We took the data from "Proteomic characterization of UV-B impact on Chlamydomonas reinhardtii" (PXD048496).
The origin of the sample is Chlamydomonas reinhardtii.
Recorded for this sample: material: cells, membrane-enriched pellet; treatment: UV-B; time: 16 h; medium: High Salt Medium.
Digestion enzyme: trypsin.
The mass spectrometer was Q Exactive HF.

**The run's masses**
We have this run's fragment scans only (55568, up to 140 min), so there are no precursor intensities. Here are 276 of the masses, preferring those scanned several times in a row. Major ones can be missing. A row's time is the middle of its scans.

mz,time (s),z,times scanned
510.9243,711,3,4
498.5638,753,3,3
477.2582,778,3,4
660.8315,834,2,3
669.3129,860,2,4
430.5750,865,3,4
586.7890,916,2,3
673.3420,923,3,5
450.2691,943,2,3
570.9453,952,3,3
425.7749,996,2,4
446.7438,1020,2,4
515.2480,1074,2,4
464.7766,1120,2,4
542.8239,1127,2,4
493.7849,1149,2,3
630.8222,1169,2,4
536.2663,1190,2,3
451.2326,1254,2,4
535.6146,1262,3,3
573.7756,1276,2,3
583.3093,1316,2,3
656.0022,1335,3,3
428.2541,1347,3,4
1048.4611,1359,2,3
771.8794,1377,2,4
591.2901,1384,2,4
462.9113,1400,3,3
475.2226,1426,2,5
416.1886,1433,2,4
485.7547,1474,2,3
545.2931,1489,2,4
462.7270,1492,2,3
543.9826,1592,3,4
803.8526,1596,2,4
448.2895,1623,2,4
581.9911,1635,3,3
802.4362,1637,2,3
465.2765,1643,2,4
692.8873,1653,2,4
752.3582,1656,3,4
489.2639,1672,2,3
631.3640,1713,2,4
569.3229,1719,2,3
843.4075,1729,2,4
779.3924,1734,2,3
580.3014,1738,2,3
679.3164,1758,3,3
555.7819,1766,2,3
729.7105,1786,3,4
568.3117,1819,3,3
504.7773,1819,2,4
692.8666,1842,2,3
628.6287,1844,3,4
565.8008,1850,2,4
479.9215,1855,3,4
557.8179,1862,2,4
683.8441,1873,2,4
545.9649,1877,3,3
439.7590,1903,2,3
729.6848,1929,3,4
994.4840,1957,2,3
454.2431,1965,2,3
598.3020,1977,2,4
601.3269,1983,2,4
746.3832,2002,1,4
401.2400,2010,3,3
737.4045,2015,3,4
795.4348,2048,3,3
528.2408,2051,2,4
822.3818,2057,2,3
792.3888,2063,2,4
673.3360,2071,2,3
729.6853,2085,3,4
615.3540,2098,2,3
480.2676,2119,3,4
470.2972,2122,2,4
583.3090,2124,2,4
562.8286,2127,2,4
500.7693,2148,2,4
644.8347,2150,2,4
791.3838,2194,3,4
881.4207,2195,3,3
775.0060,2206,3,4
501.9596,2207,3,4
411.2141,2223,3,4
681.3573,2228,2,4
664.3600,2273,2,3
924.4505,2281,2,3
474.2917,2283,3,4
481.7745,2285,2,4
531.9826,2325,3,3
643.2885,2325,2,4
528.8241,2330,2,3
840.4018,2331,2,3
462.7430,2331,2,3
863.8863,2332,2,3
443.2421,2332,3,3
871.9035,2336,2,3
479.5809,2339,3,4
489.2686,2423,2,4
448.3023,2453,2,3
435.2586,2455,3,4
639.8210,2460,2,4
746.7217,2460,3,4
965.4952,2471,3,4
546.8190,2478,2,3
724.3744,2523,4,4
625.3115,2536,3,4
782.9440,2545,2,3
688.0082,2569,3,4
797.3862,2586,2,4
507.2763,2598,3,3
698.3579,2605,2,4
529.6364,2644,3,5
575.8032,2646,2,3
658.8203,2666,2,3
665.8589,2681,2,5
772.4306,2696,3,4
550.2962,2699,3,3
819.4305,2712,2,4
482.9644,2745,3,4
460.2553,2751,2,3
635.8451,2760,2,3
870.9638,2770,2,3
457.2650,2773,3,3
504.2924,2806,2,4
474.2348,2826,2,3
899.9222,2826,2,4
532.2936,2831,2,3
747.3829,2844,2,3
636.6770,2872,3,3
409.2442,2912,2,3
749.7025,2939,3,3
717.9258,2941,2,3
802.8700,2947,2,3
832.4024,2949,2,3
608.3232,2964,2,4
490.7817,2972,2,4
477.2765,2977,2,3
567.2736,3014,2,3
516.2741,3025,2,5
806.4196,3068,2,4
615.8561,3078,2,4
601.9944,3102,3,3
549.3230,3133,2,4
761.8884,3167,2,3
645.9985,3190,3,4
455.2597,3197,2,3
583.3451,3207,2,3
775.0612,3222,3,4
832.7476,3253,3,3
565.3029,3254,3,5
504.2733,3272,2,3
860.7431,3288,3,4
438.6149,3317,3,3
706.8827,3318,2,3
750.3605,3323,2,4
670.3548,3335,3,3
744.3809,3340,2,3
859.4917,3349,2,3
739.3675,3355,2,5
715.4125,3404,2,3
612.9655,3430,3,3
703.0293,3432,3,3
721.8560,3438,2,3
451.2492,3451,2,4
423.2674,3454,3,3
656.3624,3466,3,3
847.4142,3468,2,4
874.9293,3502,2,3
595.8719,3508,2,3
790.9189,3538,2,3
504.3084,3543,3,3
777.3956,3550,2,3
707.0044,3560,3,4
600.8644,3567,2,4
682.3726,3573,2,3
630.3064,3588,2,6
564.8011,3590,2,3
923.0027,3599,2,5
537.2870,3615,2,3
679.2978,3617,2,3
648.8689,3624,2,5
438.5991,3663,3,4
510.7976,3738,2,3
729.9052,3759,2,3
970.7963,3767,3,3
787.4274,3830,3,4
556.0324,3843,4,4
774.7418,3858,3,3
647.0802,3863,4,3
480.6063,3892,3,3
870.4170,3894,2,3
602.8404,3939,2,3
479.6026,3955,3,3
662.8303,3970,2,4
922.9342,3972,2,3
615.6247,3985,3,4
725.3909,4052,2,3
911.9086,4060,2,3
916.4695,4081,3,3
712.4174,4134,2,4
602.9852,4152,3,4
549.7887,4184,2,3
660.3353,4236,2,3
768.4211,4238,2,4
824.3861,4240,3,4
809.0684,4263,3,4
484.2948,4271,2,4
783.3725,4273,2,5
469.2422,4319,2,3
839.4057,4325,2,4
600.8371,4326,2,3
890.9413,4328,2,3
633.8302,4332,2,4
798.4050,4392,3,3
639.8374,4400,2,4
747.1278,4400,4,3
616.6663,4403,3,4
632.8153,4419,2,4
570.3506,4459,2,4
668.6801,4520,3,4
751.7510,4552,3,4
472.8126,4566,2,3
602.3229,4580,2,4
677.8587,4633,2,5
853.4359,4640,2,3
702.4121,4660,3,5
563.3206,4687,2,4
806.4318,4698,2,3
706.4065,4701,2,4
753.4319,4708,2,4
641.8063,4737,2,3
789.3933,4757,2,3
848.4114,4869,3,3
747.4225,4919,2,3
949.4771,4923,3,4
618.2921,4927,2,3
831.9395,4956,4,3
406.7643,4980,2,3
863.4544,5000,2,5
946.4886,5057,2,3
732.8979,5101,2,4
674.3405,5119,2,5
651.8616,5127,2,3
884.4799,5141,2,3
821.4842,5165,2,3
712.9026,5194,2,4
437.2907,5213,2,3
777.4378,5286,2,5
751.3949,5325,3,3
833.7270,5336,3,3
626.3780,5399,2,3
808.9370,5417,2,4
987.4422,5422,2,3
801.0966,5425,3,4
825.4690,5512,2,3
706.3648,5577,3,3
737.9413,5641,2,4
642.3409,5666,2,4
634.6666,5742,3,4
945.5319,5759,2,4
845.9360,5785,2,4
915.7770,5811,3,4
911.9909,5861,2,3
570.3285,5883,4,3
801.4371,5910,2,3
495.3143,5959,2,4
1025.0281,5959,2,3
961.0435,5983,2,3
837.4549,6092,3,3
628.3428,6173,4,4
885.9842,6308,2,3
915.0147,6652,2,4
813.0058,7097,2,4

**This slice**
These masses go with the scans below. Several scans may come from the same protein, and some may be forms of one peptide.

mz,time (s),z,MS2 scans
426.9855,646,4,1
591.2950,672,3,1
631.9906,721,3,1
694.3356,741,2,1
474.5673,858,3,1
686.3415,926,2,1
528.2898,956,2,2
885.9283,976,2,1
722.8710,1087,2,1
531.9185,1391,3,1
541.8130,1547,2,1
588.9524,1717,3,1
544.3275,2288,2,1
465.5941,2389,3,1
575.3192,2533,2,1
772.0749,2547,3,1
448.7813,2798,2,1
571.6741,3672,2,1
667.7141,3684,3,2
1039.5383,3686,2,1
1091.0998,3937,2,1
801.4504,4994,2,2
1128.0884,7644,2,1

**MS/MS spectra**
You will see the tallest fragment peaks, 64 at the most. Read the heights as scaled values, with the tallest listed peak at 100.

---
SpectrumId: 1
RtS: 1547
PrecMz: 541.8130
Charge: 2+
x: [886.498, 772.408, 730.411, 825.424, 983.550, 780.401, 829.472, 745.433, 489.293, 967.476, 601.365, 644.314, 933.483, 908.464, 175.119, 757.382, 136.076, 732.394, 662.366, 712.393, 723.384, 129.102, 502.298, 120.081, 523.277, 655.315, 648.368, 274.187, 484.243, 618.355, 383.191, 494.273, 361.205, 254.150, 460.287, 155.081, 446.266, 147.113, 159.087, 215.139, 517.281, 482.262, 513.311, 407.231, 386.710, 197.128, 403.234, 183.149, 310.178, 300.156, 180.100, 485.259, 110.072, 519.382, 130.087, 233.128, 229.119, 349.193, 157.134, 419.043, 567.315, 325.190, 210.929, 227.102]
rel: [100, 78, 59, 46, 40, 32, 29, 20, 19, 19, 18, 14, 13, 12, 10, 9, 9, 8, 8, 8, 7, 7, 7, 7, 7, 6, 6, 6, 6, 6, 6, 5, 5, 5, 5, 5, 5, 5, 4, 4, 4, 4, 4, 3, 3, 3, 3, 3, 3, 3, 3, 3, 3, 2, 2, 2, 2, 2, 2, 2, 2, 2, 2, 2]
Assigned peaks:
- y1+, 175.119
- y2+, 274.187
- y3+, 403.234
- y4+, 502.298
- y5+, 601.365
- y6+, 730.411
- y7+, 829.472
- y8+, 886.498
- y9+, 983.550
- b2+, 197.128
- b3+, 254.150
- b5+, 482.262
- y6-H2O+, 712.393
- int. PGVE, 383.191
Likeliest peptide: VPGVEVVEVR
Confidence: 0.99
Protein: glutaminase (CHLRE_03g167051v5, A0A2K3DWS8)

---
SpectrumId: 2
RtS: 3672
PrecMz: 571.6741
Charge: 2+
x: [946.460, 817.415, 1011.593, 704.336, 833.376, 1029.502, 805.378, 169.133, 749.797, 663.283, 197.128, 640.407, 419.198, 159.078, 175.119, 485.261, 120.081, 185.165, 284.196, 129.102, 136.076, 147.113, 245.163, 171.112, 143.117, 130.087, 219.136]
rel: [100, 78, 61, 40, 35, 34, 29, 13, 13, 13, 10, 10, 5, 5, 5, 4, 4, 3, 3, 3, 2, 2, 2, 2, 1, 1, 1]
Assigned peaks: nothing assigned
Likeliest peptide: no confident match

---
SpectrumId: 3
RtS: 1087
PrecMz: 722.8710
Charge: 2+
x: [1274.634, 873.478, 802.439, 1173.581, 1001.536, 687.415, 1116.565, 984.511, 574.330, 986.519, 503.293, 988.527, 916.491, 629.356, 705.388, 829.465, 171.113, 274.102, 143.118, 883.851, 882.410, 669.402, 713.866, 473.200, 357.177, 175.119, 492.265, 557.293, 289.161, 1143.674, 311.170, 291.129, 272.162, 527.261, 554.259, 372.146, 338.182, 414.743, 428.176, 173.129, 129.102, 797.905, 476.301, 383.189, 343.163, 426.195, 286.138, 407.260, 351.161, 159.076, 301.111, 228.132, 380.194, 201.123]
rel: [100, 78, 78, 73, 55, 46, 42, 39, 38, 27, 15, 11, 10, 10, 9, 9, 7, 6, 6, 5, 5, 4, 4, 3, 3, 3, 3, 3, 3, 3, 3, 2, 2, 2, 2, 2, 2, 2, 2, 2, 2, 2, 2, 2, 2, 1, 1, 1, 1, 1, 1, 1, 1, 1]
Assigned peaks:
- y1+, 175.119
- y2+, 289.161
- y4+, 503.293
- y5+, 574.330
- y6+, 687.415
- y7+, 802.439
- y8+, 873.478
- y9+, 1001.536
- y10+, 1116.565
- y11+, 1173.581
- y12+, 1274.634
- b2+, 171.113
- b3+, 272.162
- y6-H2O+, 669.402
- y9-NH3+, 984.511
- y9-H2O++, 492.265
- b4-H2O+, 311.170
- b5-H2O+, 426.195
- b6-H2O+, 554.259
- a2+, 143.118
- parent-H2O++, 713.866
- int. TG, 159.076
- int. VT-CO, 173.129
- int. VT, 201.123
- int. LN, 228.132
- int. TGD, 274.102
- int. GDQ, 301.111
Likeliest peptide: AVTGDQADIATLNR
Confidence: 0.99
Protein: Uncharacterized protein (CHLRE_09g386743v5, A0A2K3DCG7)

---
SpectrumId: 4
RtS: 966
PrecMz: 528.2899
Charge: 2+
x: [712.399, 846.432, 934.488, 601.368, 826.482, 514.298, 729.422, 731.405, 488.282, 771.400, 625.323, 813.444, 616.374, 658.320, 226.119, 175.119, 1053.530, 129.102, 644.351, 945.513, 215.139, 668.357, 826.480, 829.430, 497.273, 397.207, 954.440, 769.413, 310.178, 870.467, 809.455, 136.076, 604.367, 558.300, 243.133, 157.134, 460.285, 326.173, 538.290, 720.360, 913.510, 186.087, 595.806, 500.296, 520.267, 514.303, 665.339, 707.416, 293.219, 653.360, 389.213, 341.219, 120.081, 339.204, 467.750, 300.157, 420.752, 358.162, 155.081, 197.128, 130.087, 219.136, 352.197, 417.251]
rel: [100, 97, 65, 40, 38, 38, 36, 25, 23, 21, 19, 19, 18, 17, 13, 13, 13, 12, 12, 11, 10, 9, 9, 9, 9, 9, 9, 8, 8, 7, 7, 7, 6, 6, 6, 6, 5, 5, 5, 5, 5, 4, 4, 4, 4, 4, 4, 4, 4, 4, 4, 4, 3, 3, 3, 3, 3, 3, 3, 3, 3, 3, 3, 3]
Assigned peaks:
- y1+, 175.119
- y3+, 417.251
- y4+, 514.298
- y6+, 712.399
- y7+, 813.444
- b2+, 243.133
- y4-NH3+, 497.273
- b3-H2O+, 326.173
- a2+, 215.139
- int. TPT, 300.157
- int. TPTP, 397.207
- int. PTPIE, 538.290
Likeliest peptide: ELTPTPIER
Confidence: 0.98
Protein: Uncharacterized protein (CHLRE_09g396438v5, A0A2K3DEL6)

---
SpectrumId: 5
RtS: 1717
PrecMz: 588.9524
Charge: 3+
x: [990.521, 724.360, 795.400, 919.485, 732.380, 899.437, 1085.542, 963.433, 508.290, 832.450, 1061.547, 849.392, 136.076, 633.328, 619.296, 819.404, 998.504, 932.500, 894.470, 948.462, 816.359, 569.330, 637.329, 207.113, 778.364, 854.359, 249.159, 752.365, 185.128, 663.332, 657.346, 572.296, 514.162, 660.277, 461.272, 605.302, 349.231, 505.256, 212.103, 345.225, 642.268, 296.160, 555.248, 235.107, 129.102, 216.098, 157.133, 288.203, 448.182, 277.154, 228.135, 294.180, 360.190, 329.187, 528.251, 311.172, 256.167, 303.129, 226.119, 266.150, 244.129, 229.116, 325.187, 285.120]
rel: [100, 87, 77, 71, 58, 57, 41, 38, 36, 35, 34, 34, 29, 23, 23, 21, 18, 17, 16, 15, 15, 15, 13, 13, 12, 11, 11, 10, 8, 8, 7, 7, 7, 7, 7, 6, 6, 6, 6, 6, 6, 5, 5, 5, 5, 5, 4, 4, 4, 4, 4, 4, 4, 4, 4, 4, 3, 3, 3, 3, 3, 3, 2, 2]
Assigned peaks:
- y2+, 288.203
- y3+, 345.225
- y4+, 508.290
- y5+, 637.329
- y6+, 724.360
- y7+, 795.400
- y8+, 894.470
- b2+, 228.135
- b3+, 329.187
- b6+, 660.277
- y7-NH3+, 778.364
- b3-H2O+, 311.172
- b5-H2O+, 555.248
- b6-H2O+, 642.268
- b8-NH3+, 854.359
- Y immonium, 136.076
Likeliest peptide: LNTDESPNVASEYGIR
Confidence: 0.99
Protein: Thioredoxin M-type, chloroplastic (TRXM, P23400)

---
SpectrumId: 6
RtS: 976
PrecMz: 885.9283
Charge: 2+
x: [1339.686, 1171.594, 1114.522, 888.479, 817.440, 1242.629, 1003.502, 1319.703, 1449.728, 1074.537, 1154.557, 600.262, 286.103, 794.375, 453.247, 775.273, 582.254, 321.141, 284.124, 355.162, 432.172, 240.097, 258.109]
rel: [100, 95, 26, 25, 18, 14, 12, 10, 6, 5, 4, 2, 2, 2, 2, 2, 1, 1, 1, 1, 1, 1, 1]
Assigned peaks:
- y7+, 817.440
- y8+, 888.479
- y9+, 1003.502
- y10+, 1074.537
- y11+, 1171.594
- y12+, 1242.629
- y13+, 1339.686
- b4+, 432.172
- b6+, 600.262
- y11-NH3+, 1154.557
- y14-H2O+, 1449.728
- b3-H2O+, 286.103
- b6-H2O+, 582.254
- int. EQ-H2O, 240.097
- int. EQ, 258.109
- int. PAD, 284.124
- int. EQP, 355.162
Likeliest peptide: SSEQPAPADAPETLTTR
Confidence: 0.90
Protein: Chlorophyll a-b binding protein, chloroplastic (CHLRE_02g110750v5, A0A2K3E2Y8)

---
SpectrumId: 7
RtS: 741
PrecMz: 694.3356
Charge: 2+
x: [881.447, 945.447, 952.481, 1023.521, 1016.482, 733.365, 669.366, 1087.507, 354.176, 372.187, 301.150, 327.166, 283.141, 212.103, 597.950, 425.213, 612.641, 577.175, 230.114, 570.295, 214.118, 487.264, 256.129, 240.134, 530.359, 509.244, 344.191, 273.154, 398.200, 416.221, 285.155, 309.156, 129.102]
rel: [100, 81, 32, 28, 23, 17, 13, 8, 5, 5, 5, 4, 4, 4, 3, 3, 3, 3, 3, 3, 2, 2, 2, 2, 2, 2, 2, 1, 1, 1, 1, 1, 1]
Assigned peaks:
- y4+, 416.221
- y5+, 487.264
- y7+, 733.365
- y9+, 945.447
- y10+, 1016.482
- y11+, 1087.507
- b3+, 230.114
- b4+, 301.150
- b5+, 372.187
- y6-CH4SO+, 570.295
- y7-CH4SO+, 669.366
- y9-CH4SO+, 881.447
- y10-CH4SO+, 952.481
- y11-CH4SO+, 1023.521
- b3-H2O+, 212.103
- b4-H2O+, 283.141
- b5-H2O+, 354.176
- b6-H2O+, 425.213
- a4+, 273.154
- a5+, 344.191
- int. AAA, 214.118
- int. AAP, 240.134
- int. AAAA, 285.155
Likeliest peptide: ASAAAAPDVM(ox)AGPSR
Confidence: 0.99
Protein: Cytochrome c synthesis 5 protein (CCS5, D3K371)

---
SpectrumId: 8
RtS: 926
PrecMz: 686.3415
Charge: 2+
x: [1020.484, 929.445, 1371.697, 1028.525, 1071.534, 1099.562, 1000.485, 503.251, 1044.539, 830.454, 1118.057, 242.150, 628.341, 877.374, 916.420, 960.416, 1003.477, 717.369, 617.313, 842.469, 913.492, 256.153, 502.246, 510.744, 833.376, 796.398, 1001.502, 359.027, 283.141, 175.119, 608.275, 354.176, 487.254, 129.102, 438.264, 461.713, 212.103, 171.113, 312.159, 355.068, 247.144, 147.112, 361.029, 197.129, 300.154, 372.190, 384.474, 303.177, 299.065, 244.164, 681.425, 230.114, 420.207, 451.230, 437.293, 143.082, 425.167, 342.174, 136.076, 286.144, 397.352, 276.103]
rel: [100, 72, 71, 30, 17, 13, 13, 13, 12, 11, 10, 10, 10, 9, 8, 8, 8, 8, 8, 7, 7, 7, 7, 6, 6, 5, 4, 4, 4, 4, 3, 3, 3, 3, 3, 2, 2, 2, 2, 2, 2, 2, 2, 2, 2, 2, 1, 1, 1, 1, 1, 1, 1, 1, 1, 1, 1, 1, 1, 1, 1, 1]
Against scan 7, the neutral mass is about 15.99 Da lighter. Recurring here: scan 7's b3+, b5+ and y5+. Moved by the same mass: that scan's y7+ to 717.369, y9+ to 929.445, y10+ to 1000.485, y11+ to 1071.534.
Assigned peaks:
- y1+, 175.119
- y5+, 487.254
- y7+, 717.369
- y9+, 929.445
- y10+, 1000.485
- y11+, 1071.534
- b3+, 230.114
- b5+, 372.190
- y3-NH3+, 342.174
- b3-H2O+, 212.103
- b4-H2O+, 283.141
- b5-H2O+, 354.176
Likeliest peptide: ASAAAAPDVMAGPSR
Confidence: 0.90
Protein: Cytochrome c synthesis 5 protein (CCS5, D3K371)

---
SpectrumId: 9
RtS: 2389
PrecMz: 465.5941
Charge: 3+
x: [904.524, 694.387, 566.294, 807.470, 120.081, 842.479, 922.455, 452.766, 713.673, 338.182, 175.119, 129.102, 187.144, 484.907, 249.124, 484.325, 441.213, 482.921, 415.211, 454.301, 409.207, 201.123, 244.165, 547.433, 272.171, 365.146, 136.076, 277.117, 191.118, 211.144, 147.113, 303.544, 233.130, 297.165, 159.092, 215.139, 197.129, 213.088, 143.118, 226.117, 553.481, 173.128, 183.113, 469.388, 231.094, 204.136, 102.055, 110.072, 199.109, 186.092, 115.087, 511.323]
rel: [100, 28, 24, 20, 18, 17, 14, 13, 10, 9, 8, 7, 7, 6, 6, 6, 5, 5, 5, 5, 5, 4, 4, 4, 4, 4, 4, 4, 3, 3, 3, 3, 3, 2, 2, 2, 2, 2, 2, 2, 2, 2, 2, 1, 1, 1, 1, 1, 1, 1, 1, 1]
Assigned peaks:
- y1+, 175.119
- y2+, 338.182
- y4+, 566.294
- y5+, 694.387
- y6+, 807.470
- y7+, 904.524
- y7++, 452.766
- b2+, 277.117
- a2+, 249.124
- int. TL-CO, 187.144
- int. TL-H2O, 197.129
- int. LP, 211.144
- int. TL, 215.139
- E immonium, 102.055
- F immonium, 120.081
- Y immonium, 136.076
Likeliest peptide: FETLPLKVEYR
Confidence: 0.99
Protein: DUF7912 domain-containing protein (CHLRE_06g290150v5, A0A2K3DQ84)

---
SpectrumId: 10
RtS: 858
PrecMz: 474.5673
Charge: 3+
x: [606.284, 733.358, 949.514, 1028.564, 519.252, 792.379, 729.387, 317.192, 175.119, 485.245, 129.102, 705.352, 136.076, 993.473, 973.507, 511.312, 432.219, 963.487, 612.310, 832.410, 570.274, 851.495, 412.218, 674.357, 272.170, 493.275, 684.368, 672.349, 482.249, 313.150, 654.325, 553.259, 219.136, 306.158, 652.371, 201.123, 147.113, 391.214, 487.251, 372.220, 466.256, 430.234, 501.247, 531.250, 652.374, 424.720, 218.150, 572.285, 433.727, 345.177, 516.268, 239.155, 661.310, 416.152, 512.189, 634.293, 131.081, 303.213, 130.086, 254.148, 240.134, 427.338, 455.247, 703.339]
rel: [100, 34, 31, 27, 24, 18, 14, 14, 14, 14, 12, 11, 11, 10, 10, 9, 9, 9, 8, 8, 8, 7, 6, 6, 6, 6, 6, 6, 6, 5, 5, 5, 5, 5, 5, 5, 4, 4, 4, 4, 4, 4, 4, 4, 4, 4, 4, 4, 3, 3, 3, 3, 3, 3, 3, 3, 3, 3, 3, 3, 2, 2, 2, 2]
Assigned peaks:
- y1+, 175.119
- y3+, 317.192
- y4+, 432.219
- y5+, 519.252
- y6+, 606.284
- y7+, 705.352
- y8+, 792.379
- b5+, 430.234
- y5-H2O+, 501.247
- b4-H2O+, 313.150
- b5-H2O+, 412.218
- a2+, 131.081
Likeliest peptide: SATAVAESVSSDAAR
Confidence: 0.99
Protein: Peptidase M50 domain-containing protein (CHLRE_03g206929v5, A0A2K3DZR6)

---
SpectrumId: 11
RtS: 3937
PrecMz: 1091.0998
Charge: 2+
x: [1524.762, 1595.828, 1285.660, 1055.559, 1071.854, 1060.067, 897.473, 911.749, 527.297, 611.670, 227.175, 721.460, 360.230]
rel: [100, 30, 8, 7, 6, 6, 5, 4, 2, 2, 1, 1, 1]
Assigned peaks:
- y5+, 527.297
- y9+, 897.473
- y11+, 1055.559
- y13+, 1285.660
- y16+, 1524.762
- y17+, 1595.828
- b2+, 227.175
- int. IFV, 360.230
Likeliest peptide: LLIFVAPAATEGTPATTPAPSR
Confidence: 0.90
Protein: Uncharacterized protein (CHLRE_09g396438v5, A0A2K3DEL6)

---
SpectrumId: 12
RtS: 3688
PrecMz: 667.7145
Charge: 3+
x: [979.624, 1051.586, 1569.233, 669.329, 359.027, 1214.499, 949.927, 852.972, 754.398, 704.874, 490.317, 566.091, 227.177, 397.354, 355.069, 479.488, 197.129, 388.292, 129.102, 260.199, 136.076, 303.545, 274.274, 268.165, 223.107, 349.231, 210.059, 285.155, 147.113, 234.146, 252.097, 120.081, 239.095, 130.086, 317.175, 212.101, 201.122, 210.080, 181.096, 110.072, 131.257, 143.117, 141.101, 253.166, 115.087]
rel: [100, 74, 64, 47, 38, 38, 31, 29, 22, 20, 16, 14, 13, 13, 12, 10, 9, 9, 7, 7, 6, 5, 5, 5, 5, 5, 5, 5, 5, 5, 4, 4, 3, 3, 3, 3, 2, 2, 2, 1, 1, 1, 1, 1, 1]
Assigned peaks:
- y1+, 147.113
- y2+, 260.199
- y3+, 388.292
- y9+, 1051.586
- y12++, 704.874
- y13++, 754.398
- b2+, 227.177
- y1-H2O+, 129.102
- y1-NH3+, 130.086
- int. APV, 268.165
- Y immonium, 136.076
Likeliest peptide: IIAPVVDEIAGEYKDKLK
Confidence: 0.90
Protein: Thioredoxin M-type, chloroplastic (TRXM, P23400)

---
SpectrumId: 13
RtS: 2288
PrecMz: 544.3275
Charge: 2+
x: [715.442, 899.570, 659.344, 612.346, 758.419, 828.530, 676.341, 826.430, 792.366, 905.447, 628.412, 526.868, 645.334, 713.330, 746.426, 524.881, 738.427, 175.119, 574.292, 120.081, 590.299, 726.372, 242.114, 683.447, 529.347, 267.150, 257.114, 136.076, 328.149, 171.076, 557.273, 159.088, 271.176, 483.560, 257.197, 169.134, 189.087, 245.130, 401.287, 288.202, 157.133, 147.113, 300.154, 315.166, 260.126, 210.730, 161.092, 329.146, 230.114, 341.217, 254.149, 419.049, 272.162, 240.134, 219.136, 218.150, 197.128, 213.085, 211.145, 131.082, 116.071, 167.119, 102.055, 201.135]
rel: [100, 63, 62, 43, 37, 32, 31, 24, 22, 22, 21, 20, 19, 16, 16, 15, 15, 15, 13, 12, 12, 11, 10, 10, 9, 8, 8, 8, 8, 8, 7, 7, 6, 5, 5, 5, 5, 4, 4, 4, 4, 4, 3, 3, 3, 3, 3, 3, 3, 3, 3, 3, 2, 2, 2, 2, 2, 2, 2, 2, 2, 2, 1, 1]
Assigned peaks:
- y1+, 175.119
- y2+, 288.202
- y3+, 401.287
- y4+, 529.347
- y5+, 628.412
- y6+, 715.442
- y7+, 828.530
- y8+, 899.570
- b2+, 189.087
- b3+, 260.126
- y2-NH3+, 271.176
- b2-H2O+, 171.076
- b3-H2O+, 242.114
- a2+, 161.092
- int. ALS-H2O, 254.149
- int. ALS, 272.162
- int. SVQ, 315.166
- int. VQI, 341.217
Likeliest peptide: STALSVQILR
Confidence: 0.99
Protein: Uncharacterized protein (CHLRE_09g396438v5, A0A2K3DEL6)

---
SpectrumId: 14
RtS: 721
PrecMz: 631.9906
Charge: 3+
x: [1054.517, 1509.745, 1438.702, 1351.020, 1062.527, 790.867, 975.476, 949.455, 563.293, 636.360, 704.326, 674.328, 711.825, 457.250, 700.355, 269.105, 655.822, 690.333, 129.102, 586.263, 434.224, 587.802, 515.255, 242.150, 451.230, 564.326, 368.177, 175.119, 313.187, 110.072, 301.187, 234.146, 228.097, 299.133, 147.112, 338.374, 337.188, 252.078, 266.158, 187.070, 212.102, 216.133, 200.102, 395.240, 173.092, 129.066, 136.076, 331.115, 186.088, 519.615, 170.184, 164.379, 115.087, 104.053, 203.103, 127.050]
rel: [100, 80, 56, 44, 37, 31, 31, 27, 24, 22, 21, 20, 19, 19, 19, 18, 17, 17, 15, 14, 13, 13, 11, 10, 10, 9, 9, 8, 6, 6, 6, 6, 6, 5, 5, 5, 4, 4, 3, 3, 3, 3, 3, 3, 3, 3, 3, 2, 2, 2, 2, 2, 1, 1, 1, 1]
Assigned peaks:
- y1+, 147.112
- y2+, 234.146
- y4+, 434.224
- y9+, 949.455
- y10+, 1062.527
- b2+, 269.105
- b3+, 368.177
- b6+, 704.326
- b12++, 674.328
- y1-H2O+, 129.102
- y2-H2O+, 216.133
- y3-H2O++, 173.092
- y12-NH3++, 655.822
- y13-NH3+, 1438.702
- y14-NH3+, 1509.745
- int. AQ, 200.102
- int. HK, 266.158
- M immonium, 104.053
- H immonium, 110.072
Likeliest peptide: MHVAQHKLETGDLAESK
Confidence: 0.99
Protein: Uncharacterized protein (CHLRE_17g734516v5, A8IW48)

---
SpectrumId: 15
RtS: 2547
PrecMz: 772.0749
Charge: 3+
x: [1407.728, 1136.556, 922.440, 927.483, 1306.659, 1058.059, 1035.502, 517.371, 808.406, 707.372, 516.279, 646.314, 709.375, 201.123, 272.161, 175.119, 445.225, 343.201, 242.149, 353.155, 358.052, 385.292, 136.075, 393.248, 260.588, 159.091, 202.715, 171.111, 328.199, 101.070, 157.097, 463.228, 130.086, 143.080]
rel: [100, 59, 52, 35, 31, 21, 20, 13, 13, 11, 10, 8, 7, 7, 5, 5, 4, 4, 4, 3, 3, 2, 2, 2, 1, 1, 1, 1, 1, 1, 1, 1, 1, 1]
Assigned peaks:
- y1+, 175.119
- y6+, 808.406
- y7+, 922.440
- y8+, 1035.502
- y9+, 1136.556
- y11+, 1306.659
- y12+, 1407.728
- b2+, 201.123
- b3+, 272.161
- b4+, 343.201
- int. VA, 171.111
- int. VAA, 242.149
- int. SGAH, 353.155
- Q immonium, 101.070
- Y immonium, 136.075
Likeliest peptide: TVAAVSGAHITGITINQYQVDR
Confidence: 0.90
Protein: Methyltransferase (CHLRE_12g500500v5, A0A2K3D3B1)

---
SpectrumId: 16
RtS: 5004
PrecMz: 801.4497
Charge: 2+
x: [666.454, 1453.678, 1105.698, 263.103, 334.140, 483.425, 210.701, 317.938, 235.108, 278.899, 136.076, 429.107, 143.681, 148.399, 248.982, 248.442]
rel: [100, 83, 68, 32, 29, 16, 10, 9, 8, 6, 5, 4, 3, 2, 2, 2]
Assigned peaks:
- y6+, 666.454
- y11+, 1105.698
- b2+, 263.103
- b3+, 334.140
- a2+, 235.108
- Y immonium, 136.076
Likeliest peptide: DFAYPAGTLPPLLVK
Confidence: 0.90
Protein: Peptidase S9 prolyl oligopeptidase catalytic domain-containing protein (CHLRE_10g423300v5, A0A2K3D9C0)

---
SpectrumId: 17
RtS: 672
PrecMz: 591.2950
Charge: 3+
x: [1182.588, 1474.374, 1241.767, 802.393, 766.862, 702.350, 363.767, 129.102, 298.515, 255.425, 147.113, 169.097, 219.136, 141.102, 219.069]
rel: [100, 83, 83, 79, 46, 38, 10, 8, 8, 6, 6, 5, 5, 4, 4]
Assigned peaks:
- y1+, 147.113
- y13++, 702.350
- y14++, 766.862
- y15++, 802.393
- b2+, 169.097
- y1-H2O+, 129.102
- a2+, 141.102
Likeliest peptide: APAEAEAAKEEAKEEAK
Confidence: 0.90
Protein: RanBD1 domain-containing protein (CHLRE_15g641000v5, A0A2K3CWV1)

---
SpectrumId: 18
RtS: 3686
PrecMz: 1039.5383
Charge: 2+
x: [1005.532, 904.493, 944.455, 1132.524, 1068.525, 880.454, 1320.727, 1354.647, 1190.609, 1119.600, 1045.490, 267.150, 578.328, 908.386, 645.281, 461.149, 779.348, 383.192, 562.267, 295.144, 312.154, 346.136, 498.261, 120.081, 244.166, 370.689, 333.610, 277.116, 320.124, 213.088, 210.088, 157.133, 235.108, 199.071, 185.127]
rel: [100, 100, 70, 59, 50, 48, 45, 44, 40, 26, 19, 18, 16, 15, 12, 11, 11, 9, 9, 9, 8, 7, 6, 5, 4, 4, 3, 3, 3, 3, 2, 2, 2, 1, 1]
Assigned peaks:
- y5+, 578.328
- y8+, 904.493
- y9+, 1005.532
- y12+, 1320.727
- b2+, 185.127
- b6+, 645.281
- b4-H2O+, 383.192
- b13-H2O+, 1354.647
- a2+, 157.133
- a3+, 244.166
- int. SEED, 461.149
- F immonium, 120.081
Likeliest peptide: ALSEEDITTITPTQGFNIK
Confidence: 0.90
Protein: ADP-ribosylation factor-like protein 3 (ARL3, A8ISN6)

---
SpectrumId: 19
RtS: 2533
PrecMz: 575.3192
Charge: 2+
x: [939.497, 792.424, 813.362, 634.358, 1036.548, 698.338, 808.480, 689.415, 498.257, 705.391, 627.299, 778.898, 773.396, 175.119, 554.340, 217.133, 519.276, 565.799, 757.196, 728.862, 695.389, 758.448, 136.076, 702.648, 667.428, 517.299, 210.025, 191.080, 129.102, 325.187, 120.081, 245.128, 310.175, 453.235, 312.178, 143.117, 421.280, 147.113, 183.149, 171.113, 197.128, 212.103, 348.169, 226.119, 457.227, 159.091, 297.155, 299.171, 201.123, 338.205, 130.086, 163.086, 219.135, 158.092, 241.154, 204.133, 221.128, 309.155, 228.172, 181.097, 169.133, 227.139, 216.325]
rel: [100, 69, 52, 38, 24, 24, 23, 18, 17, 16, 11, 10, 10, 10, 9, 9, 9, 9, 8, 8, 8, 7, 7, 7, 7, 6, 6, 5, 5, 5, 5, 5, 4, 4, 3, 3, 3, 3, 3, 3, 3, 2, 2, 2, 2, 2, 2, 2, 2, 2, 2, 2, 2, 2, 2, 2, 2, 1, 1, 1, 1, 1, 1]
Assigned peaks:
- y1+, 147.113
- y2+, 310.175
- y5+, 634.358
- y6+, 705.391
- y7+, 792.424
- y8+, 939.497
- y9+, 1036.548
- y1-H2O+, 129.102
- y1-NH3+, 130.086
- a2+, 183.149
- int. PN, 212.103
- int. PF-CO, 217.133
- int. PF, 245.128
- int. PNL, 325.187
- F immonium, 120.081
- Y immonium, 136.076
Likeliest peptide: IPFSAPNLYK
Confidence: 0.99
Protein: Uncharacterized protein (CHLRE_10g428650v5, A0A2K3D9N8)

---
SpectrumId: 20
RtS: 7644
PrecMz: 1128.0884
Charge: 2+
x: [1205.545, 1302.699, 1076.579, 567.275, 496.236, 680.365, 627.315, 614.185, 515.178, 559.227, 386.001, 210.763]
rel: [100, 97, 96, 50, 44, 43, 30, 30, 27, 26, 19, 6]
Assigned peaks:
- y10+, 1076.579
- b5+, 496.236
- b6+, 567.275
- b7+, 680.365
Likeliest peptide: (pyro)-QDLVGALAADEIASTLDLTSIR
Confidence: 0.60
Alternative assignments: something unlisted, probability 0.40
Protein: ADP-ribosylation factor-like protein 3 (ARL3, A8ISN6), if the peptide is right

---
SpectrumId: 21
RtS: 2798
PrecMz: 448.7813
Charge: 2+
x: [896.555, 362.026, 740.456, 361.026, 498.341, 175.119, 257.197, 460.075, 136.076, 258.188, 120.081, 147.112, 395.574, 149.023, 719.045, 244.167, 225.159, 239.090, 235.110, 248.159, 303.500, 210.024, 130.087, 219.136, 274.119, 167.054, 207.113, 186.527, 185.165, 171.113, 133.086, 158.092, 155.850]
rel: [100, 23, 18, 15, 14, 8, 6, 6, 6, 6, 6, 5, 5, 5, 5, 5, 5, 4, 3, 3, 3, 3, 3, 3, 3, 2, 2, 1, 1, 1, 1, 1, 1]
Assigned peaks: nothing assigned
Likeliest peptide: unknown

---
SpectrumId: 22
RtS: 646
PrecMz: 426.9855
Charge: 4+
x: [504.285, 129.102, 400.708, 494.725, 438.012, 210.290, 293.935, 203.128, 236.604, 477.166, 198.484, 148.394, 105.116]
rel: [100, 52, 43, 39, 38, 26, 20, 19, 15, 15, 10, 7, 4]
Assigned peaks: nothing assigned
Likeliest peptide: none found

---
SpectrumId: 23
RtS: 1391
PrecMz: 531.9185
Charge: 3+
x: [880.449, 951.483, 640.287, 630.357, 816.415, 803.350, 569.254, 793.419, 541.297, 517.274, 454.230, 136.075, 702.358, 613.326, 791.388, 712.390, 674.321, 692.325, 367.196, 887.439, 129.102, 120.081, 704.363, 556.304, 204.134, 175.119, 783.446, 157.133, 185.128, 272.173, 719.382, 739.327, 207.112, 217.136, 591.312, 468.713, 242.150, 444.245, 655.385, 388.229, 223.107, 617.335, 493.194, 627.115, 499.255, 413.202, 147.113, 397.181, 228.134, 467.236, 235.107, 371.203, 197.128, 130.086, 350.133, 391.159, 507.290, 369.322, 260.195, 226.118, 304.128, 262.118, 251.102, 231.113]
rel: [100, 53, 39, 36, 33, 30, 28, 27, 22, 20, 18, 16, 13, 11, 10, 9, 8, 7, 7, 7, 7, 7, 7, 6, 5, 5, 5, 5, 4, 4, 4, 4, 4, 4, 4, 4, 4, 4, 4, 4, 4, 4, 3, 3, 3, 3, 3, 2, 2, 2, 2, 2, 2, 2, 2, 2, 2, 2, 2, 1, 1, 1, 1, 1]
Assigned peaks:
- y1+, 147.113
- y2+, 204.134
- y3+, 367.196
- y4+, 454.230
- y5+, 569.254
- y6+, 640.287
- y7+, 803.350
- b7+, 791.388
- y1-H2O+, 129.102
- y1-NH3+, 130.086
- y13-NH3++, 739.327
- int. YAD, 350.133
- int. DEFT, 493.194
- F immonium, 120.081
- Y immonium, 136.075
Likeliest peptide: VKDEFTAYADSYGK
Confidence: 0.99
Protein: Methyltransferase (CHLRE_12g500500v5, A0A2K3D3B1)
Further peaks fit a co-eluting peptide: LASYLENVR (2+, m/z 532.79): y1+ 175.119, b2+ 185.128, y3+ 388.229, y4+ 517.274, y5+ 630.357, y6+ 793.419, y7+ 880.449, y8+ 951.483

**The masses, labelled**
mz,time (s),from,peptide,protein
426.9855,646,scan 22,not assigned,-
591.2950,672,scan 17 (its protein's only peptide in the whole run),APAEAEAAKEEAKEEAK,RanBD1 domain-containing protein (A0A2K3CWV1) (rests on one peptide)
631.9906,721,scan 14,MHVAQHKLETGDLAESK,Uncharacterized protein (A8IW48)
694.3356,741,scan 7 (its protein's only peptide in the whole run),ASAAAAPDVM(ox)AGPSR,CCS5 (rests on one peptide)
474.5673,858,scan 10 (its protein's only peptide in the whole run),SATAVAESVSSDAAR,Peptidase M50 domain-containing protein (A0A2K3DZR6) (rests on one peptide)
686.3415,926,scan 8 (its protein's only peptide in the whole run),ASAAAAPDVMAGPSR,CCS5 (rests on one peptide)
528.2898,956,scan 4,ELTPTPIER,Uncharacterized protein (A0A2K3DEL6)
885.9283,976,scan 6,SSEQPAPADAPETLTTR,"Chlorophyll a-b binding protein, chloroplastic (A0A2K3E2Y8)"
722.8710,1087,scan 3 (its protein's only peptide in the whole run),AVTGDQADIATLNR,Uncharacterized protein (A0A2K3DCG7) (rests on one peptide)
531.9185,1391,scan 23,VKDEFTAYADSYGK,Methyltransferase (A0A2K3D3B1)
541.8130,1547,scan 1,VPGVEVVEVR,glutaminase (A0A2K3DWS8)
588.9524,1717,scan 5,LNTDESPNVASEYGIR,TRXM
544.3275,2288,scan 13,STALSVQILR,Uncharacterized protein (A0A2K3DEL6)
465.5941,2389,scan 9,FETLPLKVEYR,DUF7912 domain-containing protein (A0A2K3DQ84)
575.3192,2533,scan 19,IPFSAPNLYK,Uncharacterized protein (A0A2K3D9N8)
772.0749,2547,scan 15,TVAAVSGAHITGITINQYQVDR,Methyltransferase (A0A2K3D3B1)
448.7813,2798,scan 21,not assigned,-
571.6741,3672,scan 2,not assigned,-
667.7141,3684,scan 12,IIAPVVDEIAGEYKDKLK,TRXM
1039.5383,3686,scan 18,ALSEEDITTITPTQGFNIK,ARL3
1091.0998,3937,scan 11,LLIFVAPAATEGTPATTPAPSR,Uncharacterized protein (A0A2K3DEL6)
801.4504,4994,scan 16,DFAYPAGTLPPLLVK,Peptidase S9 prolyl oligopeptidase catalytic domain-containing protein (A0A2K3D9C0)
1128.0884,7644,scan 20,(pyro)-QDLVGALAADEIASTLDLTSIR (uncertain),"ARL3, if the peptide is right"

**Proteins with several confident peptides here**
- Scans 4, 11 and 13: 3 peptides of Uncharacterized protein (CHLRE_09g396438v5, A0A2K3DEL6). These scans cover residues 37-45, 281-290 and 1490-1511 of its 1939 residues.
- Scans 5 and 12: 2 peptides of Thioredoxin M-type, chloroplastic (TRXM, P23400). These scans cover residues 69-86 and 90-105 of its 140 residues.
- Scans 15 and 23: 2 peptides of Methyltransferase (CHLRE_12g500500v5, A0A2K3D3B1). These scans cover residues 70-83 and 165-186 of its 405 residues.